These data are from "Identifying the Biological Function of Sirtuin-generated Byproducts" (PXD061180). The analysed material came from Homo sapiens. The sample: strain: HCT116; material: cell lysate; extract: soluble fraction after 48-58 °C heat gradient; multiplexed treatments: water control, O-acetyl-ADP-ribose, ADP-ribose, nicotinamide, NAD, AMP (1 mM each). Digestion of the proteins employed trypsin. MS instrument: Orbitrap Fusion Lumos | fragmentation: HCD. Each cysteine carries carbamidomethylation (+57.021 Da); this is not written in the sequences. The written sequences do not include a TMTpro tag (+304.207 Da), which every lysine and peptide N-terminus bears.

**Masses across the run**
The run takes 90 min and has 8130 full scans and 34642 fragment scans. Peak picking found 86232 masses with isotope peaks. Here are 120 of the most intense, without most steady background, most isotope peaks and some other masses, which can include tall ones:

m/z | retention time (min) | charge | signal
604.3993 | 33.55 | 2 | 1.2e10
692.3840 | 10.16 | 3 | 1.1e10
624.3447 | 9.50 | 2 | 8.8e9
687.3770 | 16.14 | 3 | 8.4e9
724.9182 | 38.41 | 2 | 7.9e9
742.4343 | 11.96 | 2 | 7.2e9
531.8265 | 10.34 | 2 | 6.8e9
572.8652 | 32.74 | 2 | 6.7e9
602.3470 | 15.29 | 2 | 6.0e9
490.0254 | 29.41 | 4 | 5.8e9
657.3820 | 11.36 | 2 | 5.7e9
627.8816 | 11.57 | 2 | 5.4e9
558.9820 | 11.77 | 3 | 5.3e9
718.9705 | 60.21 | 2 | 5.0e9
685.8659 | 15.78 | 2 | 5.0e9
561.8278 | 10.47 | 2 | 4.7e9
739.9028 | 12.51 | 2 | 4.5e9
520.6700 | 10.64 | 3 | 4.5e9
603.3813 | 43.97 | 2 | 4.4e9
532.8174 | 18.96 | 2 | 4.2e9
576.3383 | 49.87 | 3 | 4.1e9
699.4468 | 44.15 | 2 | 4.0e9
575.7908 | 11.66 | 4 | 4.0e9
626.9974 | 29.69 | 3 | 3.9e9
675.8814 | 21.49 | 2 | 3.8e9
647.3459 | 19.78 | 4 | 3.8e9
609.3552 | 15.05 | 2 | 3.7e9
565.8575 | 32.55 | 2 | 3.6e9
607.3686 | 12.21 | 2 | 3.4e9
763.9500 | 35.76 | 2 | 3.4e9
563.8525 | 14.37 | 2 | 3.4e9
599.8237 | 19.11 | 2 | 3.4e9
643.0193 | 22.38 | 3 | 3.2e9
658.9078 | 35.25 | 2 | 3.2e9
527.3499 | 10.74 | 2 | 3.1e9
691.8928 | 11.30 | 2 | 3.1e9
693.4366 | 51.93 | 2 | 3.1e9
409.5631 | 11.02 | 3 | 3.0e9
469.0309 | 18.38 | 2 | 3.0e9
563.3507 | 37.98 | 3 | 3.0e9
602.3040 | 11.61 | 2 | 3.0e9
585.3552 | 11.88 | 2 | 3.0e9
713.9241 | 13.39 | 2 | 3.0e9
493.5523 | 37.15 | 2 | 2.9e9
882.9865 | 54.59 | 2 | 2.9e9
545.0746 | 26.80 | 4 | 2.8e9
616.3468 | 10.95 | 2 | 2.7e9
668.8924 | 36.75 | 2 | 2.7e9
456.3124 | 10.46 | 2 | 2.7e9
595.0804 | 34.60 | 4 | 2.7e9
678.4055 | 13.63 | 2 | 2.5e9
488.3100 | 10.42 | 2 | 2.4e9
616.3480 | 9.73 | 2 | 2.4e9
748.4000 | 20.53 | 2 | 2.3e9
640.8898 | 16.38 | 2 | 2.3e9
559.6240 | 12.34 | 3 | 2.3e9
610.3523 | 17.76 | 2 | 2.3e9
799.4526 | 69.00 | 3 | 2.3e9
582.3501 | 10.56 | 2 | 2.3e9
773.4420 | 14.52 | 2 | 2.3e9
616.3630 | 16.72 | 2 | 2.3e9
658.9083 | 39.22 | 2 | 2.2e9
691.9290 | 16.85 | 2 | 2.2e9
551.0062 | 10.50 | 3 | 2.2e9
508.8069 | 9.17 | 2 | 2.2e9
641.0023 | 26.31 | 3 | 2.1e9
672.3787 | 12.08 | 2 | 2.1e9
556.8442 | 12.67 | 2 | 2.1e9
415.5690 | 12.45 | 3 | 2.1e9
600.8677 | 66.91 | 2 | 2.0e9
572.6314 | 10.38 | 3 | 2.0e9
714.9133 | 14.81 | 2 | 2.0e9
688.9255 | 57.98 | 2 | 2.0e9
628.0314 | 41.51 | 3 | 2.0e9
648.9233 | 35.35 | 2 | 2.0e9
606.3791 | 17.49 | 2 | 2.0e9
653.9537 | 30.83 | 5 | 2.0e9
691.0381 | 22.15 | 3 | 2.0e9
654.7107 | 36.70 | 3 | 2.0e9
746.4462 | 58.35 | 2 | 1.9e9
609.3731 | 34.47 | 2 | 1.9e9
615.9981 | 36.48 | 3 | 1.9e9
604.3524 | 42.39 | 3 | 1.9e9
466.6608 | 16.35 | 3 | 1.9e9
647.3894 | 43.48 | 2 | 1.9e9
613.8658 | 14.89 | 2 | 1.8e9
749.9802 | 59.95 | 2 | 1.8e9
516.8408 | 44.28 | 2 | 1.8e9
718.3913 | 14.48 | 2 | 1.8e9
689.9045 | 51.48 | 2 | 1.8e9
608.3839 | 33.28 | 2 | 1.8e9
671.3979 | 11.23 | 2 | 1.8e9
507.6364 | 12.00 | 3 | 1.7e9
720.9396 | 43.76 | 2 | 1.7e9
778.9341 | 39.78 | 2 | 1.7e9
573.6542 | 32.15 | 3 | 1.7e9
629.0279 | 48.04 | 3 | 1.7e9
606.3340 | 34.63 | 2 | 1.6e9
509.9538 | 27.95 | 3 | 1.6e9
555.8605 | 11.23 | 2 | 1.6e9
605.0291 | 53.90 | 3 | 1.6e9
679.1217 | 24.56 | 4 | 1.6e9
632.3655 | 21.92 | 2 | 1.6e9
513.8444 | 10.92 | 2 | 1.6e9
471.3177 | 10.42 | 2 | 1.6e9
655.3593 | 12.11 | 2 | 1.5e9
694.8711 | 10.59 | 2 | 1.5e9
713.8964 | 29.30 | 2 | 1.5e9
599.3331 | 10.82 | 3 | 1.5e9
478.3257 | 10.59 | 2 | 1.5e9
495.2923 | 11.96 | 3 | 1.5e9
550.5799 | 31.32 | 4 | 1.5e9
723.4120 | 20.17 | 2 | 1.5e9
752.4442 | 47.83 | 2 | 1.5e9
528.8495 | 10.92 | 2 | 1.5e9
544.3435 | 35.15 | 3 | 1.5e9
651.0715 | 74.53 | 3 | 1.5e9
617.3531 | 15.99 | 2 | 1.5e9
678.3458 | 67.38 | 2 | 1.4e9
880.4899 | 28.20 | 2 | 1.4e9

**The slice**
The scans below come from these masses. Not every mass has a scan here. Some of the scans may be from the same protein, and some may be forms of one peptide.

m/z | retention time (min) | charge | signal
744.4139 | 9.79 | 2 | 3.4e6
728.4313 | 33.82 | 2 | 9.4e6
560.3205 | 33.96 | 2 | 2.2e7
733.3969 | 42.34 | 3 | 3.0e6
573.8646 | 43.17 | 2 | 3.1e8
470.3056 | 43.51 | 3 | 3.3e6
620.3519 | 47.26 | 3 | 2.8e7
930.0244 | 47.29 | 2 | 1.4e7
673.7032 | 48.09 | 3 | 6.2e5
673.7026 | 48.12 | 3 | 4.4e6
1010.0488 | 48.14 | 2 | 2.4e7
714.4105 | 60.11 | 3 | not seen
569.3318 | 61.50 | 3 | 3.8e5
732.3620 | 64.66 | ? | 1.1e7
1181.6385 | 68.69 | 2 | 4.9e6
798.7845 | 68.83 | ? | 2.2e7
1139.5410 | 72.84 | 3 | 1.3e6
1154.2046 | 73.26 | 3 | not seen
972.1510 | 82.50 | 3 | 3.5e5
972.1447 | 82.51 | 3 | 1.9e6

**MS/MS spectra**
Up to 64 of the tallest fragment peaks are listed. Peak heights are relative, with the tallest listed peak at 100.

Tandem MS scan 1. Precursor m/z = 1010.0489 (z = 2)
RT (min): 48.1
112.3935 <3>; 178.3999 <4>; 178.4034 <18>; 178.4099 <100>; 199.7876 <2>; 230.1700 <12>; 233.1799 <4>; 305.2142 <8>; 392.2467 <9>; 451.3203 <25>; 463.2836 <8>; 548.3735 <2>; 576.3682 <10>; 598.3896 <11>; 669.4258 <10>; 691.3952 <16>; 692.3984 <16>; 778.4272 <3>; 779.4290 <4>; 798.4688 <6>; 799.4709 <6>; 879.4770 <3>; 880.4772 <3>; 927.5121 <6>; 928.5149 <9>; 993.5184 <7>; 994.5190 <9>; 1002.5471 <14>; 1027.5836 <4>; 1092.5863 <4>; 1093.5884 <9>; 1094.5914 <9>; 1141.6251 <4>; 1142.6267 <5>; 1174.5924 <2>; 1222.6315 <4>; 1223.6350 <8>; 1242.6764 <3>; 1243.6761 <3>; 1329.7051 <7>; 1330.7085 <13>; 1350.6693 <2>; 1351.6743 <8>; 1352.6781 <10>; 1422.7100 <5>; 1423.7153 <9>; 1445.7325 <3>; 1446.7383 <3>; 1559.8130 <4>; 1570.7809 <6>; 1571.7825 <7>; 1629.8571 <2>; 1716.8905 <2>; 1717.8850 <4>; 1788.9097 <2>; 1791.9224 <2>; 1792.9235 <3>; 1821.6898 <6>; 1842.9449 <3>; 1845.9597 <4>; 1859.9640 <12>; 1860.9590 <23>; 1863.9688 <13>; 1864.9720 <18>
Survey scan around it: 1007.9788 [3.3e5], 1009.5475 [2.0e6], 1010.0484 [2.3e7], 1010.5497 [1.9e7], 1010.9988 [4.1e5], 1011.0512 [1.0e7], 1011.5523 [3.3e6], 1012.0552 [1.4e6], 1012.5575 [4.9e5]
Ranked matches:
- SALDSTNVEEAFK | 0.99
Protein: Ras-related protein Rab-11B (RAB11B, Q15907)
Interpreted peaks:
ion	m/z
y1	451.3203
b4	691.3952
y2	598.3896
y3	669.4258
b3	576.3682
b1	392.2467
intact tag	305.2142
b2	463.2836
b7	993.5184
y4 13C	799.4709
y4	798.4688
y5	927.5121
b8	1092.5863
b6 13C	880.4772
b6	879.4770
b5	778.4272
a3	548.3735
b10	1350.6693

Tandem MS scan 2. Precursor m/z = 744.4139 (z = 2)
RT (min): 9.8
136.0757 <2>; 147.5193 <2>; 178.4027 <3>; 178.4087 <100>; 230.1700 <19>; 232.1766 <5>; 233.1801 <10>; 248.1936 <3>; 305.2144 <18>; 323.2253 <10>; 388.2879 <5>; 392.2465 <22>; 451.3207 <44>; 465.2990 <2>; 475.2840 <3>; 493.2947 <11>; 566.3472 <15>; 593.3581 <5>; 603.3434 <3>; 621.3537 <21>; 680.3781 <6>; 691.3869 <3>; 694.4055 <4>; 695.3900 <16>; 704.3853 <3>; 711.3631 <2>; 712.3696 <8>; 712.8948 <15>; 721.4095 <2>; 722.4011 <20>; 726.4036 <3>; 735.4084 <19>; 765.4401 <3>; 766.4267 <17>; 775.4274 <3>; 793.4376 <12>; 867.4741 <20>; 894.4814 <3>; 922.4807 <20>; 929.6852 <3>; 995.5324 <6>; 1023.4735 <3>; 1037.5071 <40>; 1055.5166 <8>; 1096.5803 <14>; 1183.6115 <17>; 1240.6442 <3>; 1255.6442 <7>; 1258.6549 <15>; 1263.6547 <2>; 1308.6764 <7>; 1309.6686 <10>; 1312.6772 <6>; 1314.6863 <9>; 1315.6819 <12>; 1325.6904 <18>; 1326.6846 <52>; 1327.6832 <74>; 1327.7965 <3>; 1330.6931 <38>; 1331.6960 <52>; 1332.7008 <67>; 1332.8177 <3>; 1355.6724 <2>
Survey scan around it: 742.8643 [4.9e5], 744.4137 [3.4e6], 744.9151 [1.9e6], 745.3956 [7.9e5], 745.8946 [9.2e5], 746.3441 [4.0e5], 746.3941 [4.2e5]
Ranked matches: no reliable match

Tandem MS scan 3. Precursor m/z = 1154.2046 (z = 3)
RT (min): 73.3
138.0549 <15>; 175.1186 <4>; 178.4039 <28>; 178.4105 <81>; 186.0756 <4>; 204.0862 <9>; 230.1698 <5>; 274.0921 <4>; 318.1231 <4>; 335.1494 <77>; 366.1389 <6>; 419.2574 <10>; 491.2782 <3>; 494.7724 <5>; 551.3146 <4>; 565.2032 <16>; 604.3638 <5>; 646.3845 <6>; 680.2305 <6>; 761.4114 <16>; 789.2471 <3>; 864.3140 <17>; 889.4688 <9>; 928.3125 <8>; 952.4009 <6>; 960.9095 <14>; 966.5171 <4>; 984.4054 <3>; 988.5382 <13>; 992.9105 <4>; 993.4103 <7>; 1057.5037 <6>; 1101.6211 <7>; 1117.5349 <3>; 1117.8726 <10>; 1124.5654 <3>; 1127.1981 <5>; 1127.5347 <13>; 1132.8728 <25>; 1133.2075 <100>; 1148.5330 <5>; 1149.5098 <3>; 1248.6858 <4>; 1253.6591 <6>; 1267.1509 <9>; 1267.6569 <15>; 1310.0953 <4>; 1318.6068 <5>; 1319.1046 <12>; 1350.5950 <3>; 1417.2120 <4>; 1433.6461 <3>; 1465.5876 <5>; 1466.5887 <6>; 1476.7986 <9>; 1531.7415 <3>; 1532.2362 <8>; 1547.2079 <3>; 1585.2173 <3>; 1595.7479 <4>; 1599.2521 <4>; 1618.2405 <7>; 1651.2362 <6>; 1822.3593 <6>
Ranked matches:
- NLNDQVLFIDQGNRPLFEDM[Oxidation]TDS[Formyl]DCR | 0.90
Protein: Interleukin-18 (IL18, Q14116)
Interpreted peaks:
ion	m/z
y2	335.1494
parent-64^3	1132.8728
y7-64	864.3140
y4	565.2032
b4	761.4114
b19^2 13C	1267.6569
y16-64^2	960.9095
b6	988.5382
y22-64^2 13C	1319.1046
b1	419.2574
b5	889.4688
b10	1476.7986
b19^2	1267.1509
y7	928.3125
b7	1101.6211
y16^2 13C	993.4103
b3	646.3845
y5	680.2305
y12-64 13C	1466.5887
parent-17^3	1148.5330
y12-64	1465.5876
y22-64^2	1318.6068
b8	1248.6858
y1	175.1186
y16^2	992.9105
b14^2	966.5171
y2-17	318.1231
y22^2	1350.5950

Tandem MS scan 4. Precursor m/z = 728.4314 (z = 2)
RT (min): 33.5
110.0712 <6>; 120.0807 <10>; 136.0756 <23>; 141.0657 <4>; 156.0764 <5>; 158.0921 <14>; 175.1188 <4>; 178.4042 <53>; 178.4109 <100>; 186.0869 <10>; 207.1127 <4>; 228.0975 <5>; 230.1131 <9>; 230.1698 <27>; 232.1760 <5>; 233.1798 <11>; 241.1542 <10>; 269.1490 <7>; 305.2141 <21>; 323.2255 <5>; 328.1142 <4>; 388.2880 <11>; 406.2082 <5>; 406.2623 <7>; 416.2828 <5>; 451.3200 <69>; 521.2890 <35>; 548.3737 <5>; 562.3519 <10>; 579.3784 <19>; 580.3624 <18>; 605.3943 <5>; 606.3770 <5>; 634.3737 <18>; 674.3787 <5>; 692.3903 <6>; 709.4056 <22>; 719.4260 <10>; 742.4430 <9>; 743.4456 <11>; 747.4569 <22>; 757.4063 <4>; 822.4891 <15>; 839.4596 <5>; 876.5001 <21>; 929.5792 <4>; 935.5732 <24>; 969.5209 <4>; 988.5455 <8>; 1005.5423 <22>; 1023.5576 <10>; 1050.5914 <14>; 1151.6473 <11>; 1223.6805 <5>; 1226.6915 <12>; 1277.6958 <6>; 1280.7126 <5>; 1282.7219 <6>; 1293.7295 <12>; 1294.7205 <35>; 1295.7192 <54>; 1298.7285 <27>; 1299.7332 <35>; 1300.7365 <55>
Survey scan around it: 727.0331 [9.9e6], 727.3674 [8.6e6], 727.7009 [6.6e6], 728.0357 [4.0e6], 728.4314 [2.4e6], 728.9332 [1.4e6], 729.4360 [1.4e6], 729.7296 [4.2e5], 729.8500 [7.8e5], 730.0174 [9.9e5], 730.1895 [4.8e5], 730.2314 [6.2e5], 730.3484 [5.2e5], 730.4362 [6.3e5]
Ranked matches:
- TDLLEEK | 0.35
- TDLIEEK | 0.30
- TDILEEK | 0.30
These differ only by I and L, which have the same mass.
Protein: DNA repair protein REV1 (REV1, Q9UBZ9) (or a close relative)
Interpreted peaks (first sequence):
ion	m/z
y1	451.3200
b2	521.2890
y5	935.5732
b4	747.4569
b6	1005.5423
y3	709.4056
b5	876.5001
intact tag	305.2141
y2	580.3624
b3	634.3737
y4	822.4891
y6	1050.5914
y2-18	562.3519
parent-18^2	719.4260
b1	406.2623
a3	606.3770

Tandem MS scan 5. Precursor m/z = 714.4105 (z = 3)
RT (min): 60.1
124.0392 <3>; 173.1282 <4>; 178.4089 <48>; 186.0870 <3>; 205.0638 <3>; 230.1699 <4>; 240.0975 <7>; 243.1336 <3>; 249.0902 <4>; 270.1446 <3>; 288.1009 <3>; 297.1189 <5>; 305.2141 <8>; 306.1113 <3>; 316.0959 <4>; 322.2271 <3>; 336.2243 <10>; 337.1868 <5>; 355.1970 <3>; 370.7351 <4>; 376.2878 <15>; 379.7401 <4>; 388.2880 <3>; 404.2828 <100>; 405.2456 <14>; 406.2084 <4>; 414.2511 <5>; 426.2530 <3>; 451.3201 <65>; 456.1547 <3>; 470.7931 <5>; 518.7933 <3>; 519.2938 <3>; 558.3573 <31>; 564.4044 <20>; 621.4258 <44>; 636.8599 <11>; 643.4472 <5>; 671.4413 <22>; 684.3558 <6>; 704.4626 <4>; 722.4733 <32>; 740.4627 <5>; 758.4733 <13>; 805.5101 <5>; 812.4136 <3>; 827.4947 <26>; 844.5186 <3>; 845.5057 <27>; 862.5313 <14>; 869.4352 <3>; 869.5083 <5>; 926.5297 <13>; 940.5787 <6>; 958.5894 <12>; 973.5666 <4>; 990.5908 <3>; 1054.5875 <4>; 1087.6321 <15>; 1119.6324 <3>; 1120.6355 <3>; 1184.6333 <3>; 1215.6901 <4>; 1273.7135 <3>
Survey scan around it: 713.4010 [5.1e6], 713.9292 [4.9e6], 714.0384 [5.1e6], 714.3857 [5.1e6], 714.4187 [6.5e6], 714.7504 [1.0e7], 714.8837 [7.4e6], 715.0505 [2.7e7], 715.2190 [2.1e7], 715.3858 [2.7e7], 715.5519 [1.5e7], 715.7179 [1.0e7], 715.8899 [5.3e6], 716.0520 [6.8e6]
Ranked matches:
- VPGISSIEQGM[Oxidation]TGLK | 0.99
Protein: YTH domain-containing family protein 3 (YTHDF3, Q7Z739)
Interpreted peaks:
ion	m/z
b1	404.2828
y1	451.3201
y3	621.4258
y4	722.4733
b3	558.3573
b6	845.5057
b6-18	827.4947
b4	671.4413
y2	564.4044
b8	1087.6321
a1	376.2878
y6-64	862.5313
b5	758.4733
y6	926.5297
b7	958.5894
intact tag	305.2141
b7-18	940.5787
y5	869.5083
b5-18	740.4627
y5-64	805.5101
a4	643.4472
b9	1215.6901
y7	1054.5875
int. M[Oxidation]T	249.0902
y4-18	704.4626
int. GM[Oxidation]T	306.1113
y7-18^2 13C	519.2938
y7-64	990.5908
y7-18^2	518.7933
y5-18^2	426.2530
int. GM[Oxidation]	205.0638
y8-64 13C	1120.6355
y8-64	1119.6324
int. IE	243.1336
int. PGIS	355.1970
int. QG	186.0870
int. GM[Oxidation]T-18	288.1009

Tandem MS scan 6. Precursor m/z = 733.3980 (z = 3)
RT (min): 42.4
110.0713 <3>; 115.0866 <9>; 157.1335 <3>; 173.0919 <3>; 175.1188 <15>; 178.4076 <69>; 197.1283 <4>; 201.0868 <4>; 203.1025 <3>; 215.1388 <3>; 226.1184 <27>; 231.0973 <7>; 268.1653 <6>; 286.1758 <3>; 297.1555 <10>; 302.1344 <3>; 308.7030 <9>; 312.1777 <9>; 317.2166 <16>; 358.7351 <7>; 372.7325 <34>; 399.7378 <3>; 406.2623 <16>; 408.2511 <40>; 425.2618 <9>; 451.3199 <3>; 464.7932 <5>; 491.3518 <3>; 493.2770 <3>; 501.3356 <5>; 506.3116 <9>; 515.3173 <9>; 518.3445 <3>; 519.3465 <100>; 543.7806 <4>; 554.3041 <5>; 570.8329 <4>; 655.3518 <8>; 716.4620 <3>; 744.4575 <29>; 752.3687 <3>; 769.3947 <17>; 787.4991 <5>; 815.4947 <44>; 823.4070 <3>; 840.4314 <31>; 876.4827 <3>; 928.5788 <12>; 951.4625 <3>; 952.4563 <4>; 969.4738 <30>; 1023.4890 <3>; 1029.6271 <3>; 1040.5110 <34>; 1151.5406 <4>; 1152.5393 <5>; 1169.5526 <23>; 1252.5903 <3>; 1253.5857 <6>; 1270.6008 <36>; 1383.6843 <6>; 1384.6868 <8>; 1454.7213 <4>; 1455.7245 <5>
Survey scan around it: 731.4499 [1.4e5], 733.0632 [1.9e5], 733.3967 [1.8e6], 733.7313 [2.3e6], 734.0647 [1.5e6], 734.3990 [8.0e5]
Ranked matches:
- TLPQALTEAEANTEIHR | 0.99
Protein: Zinc finger protein ZFPM1 (ZFPM1, Q8IX07)
Interpreted peaks:
ion	m/z
b2	519.3465
b5	815.4947
y11	1270.6008
y9	1040.5110
y7	840.4314
y8	969.4738
b4	744.4575
int. PQ	226.1184
y10	1169.5526
y6	769.3947
b1	406.2623
y1	175.1188
b6	928.5788
int. PQA	297.1555
y3	425.2618
y2	312.1777
y5	655.3518
y12 13C	1384.6868
int. TE	231.0973
y12	1383.6843
int. ALT-18	268.1653
y11-17	1253.5857
y4	554.3041
y10-18 13C	1152.5393
a5	787.4991
b2-18	501.3356
y13 13C	1455.7245
y10-18	1151.5406
y13	1454.7213
int. EA	201.0868
int. LT-18	197.1283
y8-17	952.4563
a4	716.4620
a2	491.3518
int. TE-28	203.1025
imm. H	110.0713
y8-18	951.4625
int. TEA	302.1344
y9-17	1023.4890
int. LT	215.1388
y6-17	752.3687
y11-18	1252.5903
int. ALT	286.1758
b7	1029.6271
int. EA-28	173.0919
y7-17	823.4070

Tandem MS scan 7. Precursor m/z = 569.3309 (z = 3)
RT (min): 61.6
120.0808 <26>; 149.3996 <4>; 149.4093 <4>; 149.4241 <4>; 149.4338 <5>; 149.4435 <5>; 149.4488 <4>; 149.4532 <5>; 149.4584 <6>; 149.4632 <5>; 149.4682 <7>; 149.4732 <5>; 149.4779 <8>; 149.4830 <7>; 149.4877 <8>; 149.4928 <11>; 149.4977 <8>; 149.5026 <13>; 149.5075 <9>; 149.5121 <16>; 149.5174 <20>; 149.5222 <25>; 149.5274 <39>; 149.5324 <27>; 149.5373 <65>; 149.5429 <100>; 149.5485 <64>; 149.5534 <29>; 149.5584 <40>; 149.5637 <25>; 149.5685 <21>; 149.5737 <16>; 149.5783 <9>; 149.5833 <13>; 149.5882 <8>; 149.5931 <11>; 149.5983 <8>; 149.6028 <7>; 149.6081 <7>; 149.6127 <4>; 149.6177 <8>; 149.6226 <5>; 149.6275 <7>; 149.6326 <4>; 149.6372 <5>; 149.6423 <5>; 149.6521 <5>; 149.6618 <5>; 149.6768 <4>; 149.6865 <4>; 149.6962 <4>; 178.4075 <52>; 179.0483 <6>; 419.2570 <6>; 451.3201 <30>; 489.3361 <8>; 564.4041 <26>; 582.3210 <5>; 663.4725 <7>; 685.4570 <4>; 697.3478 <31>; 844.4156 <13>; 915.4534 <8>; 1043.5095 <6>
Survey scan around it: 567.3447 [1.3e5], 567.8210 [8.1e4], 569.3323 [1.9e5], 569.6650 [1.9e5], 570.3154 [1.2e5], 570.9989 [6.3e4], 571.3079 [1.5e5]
Ranked matches:
- NYDFAQVLK | 0.99
Protein: PAN2-PAN3 deadenylation complex catalytic subunit PAN2 (PAN2, Q504Q3)
Interpreted peaks:
ion	m/z
b3	697.3478
y1	451.3201
imm. F	120.0808
y2	564.4041
b4	844.4156
b5	915.4534
y3	663.4725
b6	1043.5095
b1	419.2570
b2	582.3210

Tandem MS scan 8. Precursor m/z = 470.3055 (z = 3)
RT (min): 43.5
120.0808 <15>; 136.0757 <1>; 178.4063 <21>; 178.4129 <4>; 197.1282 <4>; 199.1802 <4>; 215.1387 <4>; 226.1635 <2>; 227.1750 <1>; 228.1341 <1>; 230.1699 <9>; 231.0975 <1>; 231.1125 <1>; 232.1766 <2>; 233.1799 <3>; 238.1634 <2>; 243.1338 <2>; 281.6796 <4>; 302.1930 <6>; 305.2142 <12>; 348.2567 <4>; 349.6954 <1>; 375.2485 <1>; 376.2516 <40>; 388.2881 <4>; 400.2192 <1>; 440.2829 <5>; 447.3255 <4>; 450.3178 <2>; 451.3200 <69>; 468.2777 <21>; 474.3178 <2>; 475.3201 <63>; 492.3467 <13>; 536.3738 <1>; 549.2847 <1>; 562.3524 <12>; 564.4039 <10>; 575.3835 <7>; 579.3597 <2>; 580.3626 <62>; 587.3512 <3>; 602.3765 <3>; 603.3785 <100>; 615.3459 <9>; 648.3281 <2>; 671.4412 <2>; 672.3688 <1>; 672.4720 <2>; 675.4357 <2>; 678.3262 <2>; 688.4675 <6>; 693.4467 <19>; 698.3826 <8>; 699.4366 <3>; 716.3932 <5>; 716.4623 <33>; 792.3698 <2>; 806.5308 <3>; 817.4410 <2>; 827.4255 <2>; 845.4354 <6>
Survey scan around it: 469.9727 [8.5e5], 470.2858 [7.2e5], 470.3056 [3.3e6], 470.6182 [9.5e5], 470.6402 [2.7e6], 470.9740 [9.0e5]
Ranked matches:
- QVAIIEK | 0.85
- none of these | 0.15
Protein: Serine/threonine-protein kinase TAO3 (TAOK3, Q9H2K8)
Interpreted peaks:
ion	m/z
b3	603.3785
y1	451.3200
y2	580.3626
b4	716.4623
y3	693.4467
y2-18	562.3524
intact tag	305.2142
a3	575.3835
a4	688.4675
int. II-28	199.1802
int. IE-28	215.1387
y2-18^2	281.6796
y4	806.5308
b4-17	699.4366
y1^2	226.1635
int. IE	243.1338
y3-18	675.4357
int. II	227.1750

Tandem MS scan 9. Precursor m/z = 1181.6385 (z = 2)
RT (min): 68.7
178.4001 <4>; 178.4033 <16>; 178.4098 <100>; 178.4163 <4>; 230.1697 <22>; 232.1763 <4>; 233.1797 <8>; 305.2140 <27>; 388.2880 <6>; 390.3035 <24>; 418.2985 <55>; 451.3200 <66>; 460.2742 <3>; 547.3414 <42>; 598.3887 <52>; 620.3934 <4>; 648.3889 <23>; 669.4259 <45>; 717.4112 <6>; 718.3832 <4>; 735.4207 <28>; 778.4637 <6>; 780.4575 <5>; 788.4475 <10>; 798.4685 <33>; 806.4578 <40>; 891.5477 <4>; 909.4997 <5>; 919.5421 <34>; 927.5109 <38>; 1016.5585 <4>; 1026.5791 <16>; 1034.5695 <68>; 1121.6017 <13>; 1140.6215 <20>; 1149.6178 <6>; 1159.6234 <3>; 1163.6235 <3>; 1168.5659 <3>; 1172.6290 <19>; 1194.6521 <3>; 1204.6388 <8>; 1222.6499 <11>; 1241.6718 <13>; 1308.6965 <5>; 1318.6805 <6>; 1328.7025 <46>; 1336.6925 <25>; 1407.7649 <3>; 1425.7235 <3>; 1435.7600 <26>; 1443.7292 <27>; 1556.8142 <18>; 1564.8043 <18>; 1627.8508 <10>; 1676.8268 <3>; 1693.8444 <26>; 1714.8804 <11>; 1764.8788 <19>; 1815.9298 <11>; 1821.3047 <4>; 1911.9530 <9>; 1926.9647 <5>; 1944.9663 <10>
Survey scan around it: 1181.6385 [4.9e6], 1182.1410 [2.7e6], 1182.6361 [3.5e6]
Against scan 1, the neutral mass is about 343.18 Da heavier. The peaks in common include that scan's y1, y2, y3, y4 and y5. Moved by the same mass: that scan's b1 to 735.4207 (b4 here), b2 to 806.4578 (b5 here), b3 to 919.5421 (b6 here), b4 to 1034.5695 (b7 here), b5 to 1121.6017 (b8 here).
Ranked matches:
- IETSALDSTNVEEAFK | 0.99
Protein: Ras-related protein Rab-11B (RAB11B, Q15907)
Interpreted peaks:
ion	m/z
b7	1034.5695
y1	451.3200
b1	418.2985
y2	598.3887
y9	1328.7025
y3	669.4259
b2	547.3414
b5	806.4578
y5	927.5109
b6	919.5421
y4	798.4685
b4	735.4207
intact tag	305.2140
y10	1443.7292
b11	1435.7600
b13	1693.8444
b10	1336.6925
a1	390.3035
b3	648.3889
y7	1140.6215
parent-18^2	1172.6290
b14	1764.8788
b12	1564.8043
y11	1556.8142
y6	1026.5791
b8	1121.6017
y8	1241.6718
b9	1222.6499
y14	1815.9298
y13	1714.8804
y15	1944.9663
y12	1627.8508
b5-18	788.4475
b15	1911.9530
b9-18	1204.6388
b4-18	717.4112
a5	778.4637
b10-18	1318.6805
y4-18	780.4575
y5-18	909.4997
a10	1308.6965
y15-18	1926.9647
a6	891.5477
b7-18	1016.5585
a3	620.3934
a11	1407.7649
b13-17	1676.8268
a9	1194.6521
y10-18	1425.7235

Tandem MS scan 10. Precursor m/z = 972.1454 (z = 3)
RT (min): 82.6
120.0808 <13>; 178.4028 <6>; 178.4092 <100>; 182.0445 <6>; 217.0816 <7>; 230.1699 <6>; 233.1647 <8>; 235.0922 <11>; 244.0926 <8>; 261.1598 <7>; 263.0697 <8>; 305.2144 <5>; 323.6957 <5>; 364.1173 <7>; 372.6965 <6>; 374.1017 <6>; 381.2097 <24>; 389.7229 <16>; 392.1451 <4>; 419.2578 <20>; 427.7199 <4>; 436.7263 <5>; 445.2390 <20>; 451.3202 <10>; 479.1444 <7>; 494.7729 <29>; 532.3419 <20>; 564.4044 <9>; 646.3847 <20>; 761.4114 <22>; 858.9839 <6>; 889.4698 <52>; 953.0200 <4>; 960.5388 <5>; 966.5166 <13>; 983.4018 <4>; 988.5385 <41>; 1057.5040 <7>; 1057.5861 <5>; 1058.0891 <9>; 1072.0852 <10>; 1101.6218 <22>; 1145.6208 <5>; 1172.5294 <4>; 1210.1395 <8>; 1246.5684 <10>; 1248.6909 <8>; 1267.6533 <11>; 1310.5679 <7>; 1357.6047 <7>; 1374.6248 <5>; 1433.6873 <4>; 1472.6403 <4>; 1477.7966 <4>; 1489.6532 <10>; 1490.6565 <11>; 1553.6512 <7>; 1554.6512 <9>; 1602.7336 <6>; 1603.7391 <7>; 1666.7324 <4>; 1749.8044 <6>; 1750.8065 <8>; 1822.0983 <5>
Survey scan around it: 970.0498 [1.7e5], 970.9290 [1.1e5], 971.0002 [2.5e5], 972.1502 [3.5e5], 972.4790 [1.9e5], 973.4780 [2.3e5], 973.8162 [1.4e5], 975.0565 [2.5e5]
Compared with scan 3, the neutral mass is about 546.18 Da lighter. The peaks in common include scan 3's b1, b3, b4, b5, b6, b7, b8 and b14^2.
Ranked matches:
- NLNDQVLFIDQGNRPLFEDM[Oxidation]TD | 0.99
Protein: Interleukin-18 (IL18, Q14116)
Interpreted peaks:
ion	m/z
b5	889.4698
b6	988.5385
b7	1101.6218
b4	761.4114
b3	646.3847
b1	419.2578
b2	532.3419
imm. F	120.0808
b14^2	966.5166
y2	235.0922
y13-64 13C	1490.6565
y11-64	1246.5684
y13-64	1489.6532
y13 13C	1554.6512
b8	1248.6909
y15-64 13C	1750.8065
y13	1553.6512
y3-18	364.1173
y4-18	479.1444
y11	1310.5679
y2-18	217.0816
y14-64 13C	1603.7391
y15-64	1749.8044
y14-64	1602.7336
intact tag	305.2144
y12-64	1374.6248
a6	960.5388
y8	983.4018
int. FED	392.1451
y14	1666.7324

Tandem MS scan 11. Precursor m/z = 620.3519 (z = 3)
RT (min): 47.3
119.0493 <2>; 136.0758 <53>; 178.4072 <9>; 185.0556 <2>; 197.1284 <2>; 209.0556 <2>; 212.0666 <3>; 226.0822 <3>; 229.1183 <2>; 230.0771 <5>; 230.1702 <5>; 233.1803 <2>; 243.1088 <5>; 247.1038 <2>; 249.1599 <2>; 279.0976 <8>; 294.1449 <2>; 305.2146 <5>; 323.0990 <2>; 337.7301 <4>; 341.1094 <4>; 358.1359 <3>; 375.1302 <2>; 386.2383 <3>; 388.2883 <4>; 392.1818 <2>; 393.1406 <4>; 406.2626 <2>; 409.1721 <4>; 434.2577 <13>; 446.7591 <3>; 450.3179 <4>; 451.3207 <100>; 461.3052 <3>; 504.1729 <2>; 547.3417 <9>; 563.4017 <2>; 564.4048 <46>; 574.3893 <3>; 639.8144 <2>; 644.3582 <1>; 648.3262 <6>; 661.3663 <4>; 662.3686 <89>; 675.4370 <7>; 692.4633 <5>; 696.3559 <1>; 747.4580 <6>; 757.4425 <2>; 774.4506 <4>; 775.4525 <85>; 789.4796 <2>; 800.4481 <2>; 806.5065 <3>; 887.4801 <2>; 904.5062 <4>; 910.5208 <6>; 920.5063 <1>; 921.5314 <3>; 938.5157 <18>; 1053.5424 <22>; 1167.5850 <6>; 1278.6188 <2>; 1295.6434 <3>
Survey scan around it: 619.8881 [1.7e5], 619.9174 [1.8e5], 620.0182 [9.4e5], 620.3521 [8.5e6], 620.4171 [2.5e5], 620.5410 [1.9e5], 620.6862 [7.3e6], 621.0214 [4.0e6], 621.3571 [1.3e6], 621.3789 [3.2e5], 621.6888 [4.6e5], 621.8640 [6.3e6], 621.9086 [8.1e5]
Ranked matches:
- ELDLYDNQIK | 0.99
Protein: Protein phosphatase 1 regulatory subunit 7 (PPP1R7, Q15435)
Interpreted peaks:
ion	m/z
y1	451.3207
b3	662.3686
b4	775.4525
imm. Y	136.0758
y2	564.4048
b6	1053.5424
b5	938.5157
b1	434.2577
b2	547.3417
int. YD	279.0976
y3-17	675.4370
b7	1167.5850
a4	747.4580
a5	910.5208
int. DN	230.0771
y3	692.4633
int. NQ	243.1088
intact tag	305.2146
y5-17	904.5062
int. YDN	393.1406
y5	921.5314
int. DNQ	358.1359
y4	806.5065
b8	1295.6434
b4-18	757.4425
y4-17	789.4796
int. DLY	392.1818
b8-17	1278.6188
int. LD	229.1183
a1	406.2626
b3-18	644.3582
b5-18	920.5063

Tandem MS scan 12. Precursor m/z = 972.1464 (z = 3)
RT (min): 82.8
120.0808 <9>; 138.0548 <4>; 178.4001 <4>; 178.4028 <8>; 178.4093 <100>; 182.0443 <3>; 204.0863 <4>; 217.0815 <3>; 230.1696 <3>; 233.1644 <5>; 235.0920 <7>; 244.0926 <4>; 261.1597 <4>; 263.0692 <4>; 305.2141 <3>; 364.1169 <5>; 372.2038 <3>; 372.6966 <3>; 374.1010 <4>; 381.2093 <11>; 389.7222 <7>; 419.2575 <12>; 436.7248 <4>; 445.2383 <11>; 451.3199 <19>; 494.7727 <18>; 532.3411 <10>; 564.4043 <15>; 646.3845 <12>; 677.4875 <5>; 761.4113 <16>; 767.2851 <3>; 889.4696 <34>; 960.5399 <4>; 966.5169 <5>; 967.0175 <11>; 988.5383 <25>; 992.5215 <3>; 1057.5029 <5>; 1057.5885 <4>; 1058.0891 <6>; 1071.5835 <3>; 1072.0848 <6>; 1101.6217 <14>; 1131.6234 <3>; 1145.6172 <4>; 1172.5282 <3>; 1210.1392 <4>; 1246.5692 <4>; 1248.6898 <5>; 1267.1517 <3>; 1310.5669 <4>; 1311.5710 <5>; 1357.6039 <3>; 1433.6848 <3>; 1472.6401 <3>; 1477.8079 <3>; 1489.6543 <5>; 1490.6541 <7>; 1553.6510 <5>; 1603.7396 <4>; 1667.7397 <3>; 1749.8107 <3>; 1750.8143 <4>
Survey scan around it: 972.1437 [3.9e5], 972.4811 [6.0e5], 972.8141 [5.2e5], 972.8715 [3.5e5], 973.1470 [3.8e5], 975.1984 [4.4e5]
Same precursor as scan 10 and at about the same time. Shared peaks include scan 10's b5, b6, b7, b8, b14^2, y2, y11 and y13.
Ranked matches:
- NLNDQVLFIDQGNRPLFEDM[Oxidation]TD | 0.99
Protein: Interleukin-18 (IL18, Q14116)
Interpreted peaks:
ion	m/z
b5	889.4696
b6	988.5383
b4	761.4113
b7	1101.6217
b1	419.2575
b3	646.3845
b2	532.3411
imm. F	120.0808
y13-64 13C	1490.6541
y2	235.0920
b16^2 13C	1072.0848
y13-64	1489.6543
b8	1248.6898
y3-18	364.1169
y13	1553.6510
b14^2	966.5169
y11 13C	1311.5710
y11-64	1246.5692
y15-64 13C	1750.8143
y11	1310.5669
a6	960.5399
y2-18	217.0815
b16^2	1071.5835
y15-64	1749.8107
intact tag	305.2141
b19^2	1267.1517

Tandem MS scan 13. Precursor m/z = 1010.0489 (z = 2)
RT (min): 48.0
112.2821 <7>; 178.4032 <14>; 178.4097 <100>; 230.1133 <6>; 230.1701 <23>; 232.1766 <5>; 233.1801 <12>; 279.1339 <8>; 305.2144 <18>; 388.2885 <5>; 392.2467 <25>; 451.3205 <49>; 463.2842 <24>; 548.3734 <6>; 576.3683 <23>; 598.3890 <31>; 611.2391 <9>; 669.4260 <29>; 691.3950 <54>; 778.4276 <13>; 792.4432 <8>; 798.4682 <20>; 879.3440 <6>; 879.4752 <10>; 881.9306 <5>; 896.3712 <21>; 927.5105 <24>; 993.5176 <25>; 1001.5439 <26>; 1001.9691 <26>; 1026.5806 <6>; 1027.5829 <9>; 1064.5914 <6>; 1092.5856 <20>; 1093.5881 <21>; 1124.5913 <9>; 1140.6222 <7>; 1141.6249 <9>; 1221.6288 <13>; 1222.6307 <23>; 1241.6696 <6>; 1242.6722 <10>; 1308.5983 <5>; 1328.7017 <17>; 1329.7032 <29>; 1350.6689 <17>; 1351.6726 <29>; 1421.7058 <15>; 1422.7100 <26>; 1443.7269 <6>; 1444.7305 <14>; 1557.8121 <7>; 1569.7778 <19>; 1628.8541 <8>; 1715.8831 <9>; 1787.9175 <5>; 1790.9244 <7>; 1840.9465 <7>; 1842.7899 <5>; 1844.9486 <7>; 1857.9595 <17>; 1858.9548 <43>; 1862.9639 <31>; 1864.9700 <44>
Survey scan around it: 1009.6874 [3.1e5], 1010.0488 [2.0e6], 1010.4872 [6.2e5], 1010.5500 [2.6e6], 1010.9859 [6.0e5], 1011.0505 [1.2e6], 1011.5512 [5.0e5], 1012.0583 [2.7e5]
The same precursor as scan 1 and at about the same time. The peaks in common include scan 1's b7, b8, b10, y1, y2, y3, y4 and y5.
Ranked matches:
- SALDSTNVEEAFK | 0.99
Protein: Ras-related protein Rab-11B (RAB11B, Q15907)
Interpreted peaks:
ion	m/z
b4	691.3950
y1	451.3205
y2	598.3890
y3	669.4260
parent-17^2	1001.5439
b7	993.5176
b1	392.2467
b2	463.2842
y5	927.5105
b3	576.3683
b8 13C	1093.5881
b8	1092.5856
y4	798.4682
intact tag	305.2144
b10	1350.6689
y9	1328.7017
b11	1421.7058
b9	1221.6288
b5	778.4276
b6	879.4752
y7 13C	1141.6249
y7	1140.6222
y6	1026.5806
y10	1443.7269
a3	548.3734
y8	1241.6696
a8	1064.5914

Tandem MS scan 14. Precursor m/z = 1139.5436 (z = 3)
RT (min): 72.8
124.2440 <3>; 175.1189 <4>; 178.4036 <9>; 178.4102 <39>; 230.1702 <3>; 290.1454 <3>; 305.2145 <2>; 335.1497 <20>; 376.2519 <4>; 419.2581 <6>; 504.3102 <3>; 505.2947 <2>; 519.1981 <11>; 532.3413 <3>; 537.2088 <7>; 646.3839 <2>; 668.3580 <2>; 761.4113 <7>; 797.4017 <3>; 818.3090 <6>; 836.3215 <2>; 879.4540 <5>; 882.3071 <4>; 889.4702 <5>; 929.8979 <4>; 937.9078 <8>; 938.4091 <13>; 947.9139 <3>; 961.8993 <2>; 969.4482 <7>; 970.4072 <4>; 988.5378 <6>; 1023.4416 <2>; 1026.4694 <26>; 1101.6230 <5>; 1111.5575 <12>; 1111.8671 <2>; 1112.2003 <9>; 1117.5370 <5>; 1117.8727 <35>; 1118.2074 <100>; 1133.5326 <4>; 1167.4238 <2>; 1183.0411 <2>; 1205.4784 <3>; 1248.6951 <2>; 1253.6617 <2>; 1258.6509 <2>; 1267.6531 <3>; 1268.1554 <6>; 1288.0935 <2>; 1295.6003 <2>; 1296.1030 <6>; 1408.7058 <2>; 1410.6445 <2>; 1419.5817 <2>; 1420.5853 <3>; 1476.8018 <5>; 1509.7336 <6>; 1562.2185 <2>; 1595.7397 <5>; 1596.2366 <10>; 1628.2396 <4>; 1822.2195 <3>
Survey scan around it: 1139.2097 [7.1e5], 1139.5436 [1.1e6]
Relative to scan 3, this peptide measures about 43.98 Da lighter. Recurring here: that scan's b4, b5, b6, b7, b8, b10, y1 and y2.
Ranked matches:
- NLNDQVLFIDQGNRPLFEDMTDSDCR | 0.90
Protein: Interleukin-18 (IL18, Q14116)
Interpreted peaks:
ion	m/z
y2	335.1497
y4-18	519.1981
b4	761.4113
y4	537.2088
b1	419.2581
b6	988.5378
b10	1476.8018
b7	1101.6230
b5	889.4702
parent-18^3	1133.5326
y1	175.1189
b2	532.3413
intact tag	305.2145
b3	646.3839
b19-17^2	1258.6509
b8	1248.6951

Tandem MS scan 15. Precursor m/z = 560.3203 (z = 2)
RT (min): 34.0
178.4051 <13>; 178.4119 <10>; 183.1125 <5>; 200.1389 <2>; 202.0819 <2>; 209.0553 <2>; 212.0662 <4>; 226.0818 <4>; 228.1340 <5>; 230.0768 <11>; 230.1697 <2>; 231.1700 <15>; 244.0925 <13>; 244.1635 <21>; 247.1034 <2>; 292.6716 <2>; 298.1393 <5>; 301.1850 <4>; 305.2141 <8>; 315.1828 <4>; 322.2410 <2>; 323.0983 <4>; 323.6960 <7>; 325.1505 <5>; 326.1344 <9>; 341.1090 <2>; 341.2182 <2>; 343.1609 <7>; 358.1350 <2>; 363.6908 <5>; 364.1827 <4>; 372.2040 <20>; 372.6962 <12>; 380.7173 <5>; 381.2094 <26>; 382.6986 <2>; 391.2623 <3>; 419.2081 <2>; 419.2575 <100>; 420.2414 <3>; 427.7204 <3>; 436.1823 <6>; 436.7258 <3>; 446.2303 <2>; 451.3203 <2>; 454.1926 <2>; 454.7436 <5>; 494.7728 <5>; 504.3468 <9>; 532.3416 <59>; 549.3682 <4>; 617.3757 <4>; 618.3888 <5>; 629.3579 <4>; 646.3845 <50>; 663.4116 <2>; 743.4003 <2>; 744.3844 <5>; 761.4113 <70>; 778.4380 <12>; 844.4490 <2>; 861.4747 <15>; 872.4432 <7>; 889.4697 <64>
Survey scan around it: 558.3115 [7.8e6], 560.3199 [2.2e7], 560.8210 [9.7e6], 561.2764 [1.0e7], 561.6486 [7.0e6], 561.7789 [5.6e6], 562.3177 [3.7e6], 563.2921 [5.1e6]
Relative to scan 14, this peptide measures about 2296.98 Da lighter. Shared peaks include that scan's b1, b2, b3, b4 and b5.
Ranked matches:
- NLNDQVL | 0.95
Protein: Interleukin-18 (IL18, Q14116)
Interpreted peaks:
ion	m/z
b1	419.2575
b4	761.4113
b5	889.4697
b2	532.3416
b3	646.3845
a5	861.4747
y2	231.1700
int. DQ	244.0925
int. ND	230.0768
a2	504.3468
intact tag	305.2141
b5-17	872.4432
int. LND	343.1609
b4-17	744.3844
a3	618.3888
int. LN	228.1340
b3-17	629.3579
a1	391.2623
int. LN-28	200.1389
int. NDQ	358.1350
int. ND-28	202.0819
y3-18	341.2182
b4-18	743.4003

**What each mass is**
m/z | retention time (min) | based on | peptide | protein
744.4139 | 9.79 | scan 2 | unknown | -
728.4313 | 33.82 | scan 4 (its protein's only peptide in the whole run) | TDLLEEK (I or L uncertain) | REV1 (or a close relative) (rests on one peptide)
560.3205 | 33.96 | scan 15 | NLNDQVL | IL18
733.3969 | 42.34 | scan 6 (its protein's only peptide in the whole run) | TLPQALTEAEANTEIHR | ZFPM1 (rests on one peptide)
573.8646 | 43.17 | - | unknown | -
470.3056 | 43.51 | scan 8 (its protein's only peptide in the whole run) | QVAIIEK | TAOK3 (rests on one peptide)
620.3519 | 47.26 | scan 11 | ELDLYDNQIK | PPP1R7
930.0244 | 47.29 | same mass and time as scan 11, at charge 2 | ELDLYDNQIK | PPP1R7
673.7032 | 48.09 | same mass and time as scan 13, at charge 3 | SALDSTNVEEAFK | RAB11B
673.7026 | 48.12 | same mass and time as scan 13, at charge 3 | SALDSTNVEEAFK | RAB11B
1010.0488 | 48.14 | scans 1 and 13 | SALDSTNVEEAFK | RAB11B
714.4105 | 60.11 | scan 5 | VPGISSIEQGM[Oxidation]TGLK | YTHDF3
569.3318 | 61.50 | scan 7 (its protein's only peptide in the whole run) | NYDFAQVLK | PAN2 (rests on one peptide)
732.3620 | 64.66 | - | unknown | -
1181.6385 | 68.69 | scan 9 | IETSALDSTNVEEAFK | RAB11B
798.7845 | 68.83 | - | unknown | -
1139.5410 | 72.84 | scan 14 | NLNDQVLFIDQGNRPLFEDMTDSDCR | IL18
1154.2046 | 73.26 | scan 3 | NLNDQVLFIDQGNRPLFEDM[Oxidation]TDS[Formyl]DCR | IL18
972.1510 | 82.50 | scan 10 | NLNDQVLFIDQGNRPLFEDM[Oxidation]TD | IL18
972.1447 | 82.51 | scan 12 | NLNDQVLFIDQGNRPLFEDM[Oxidation]TD | IL18

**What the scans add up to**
- Scans 1, 9 and 13: 2 peptides of Ras-related protein Rab-11B (RAB11B, Q15907). These scans cover residues 151-166 of its 218 residues.
- Scans 3, 10, 12, 14 and 15: 3 peptides of Interleukin-18 (IL18, Q14116). These scans cover residues 50-75 of its 193 residues.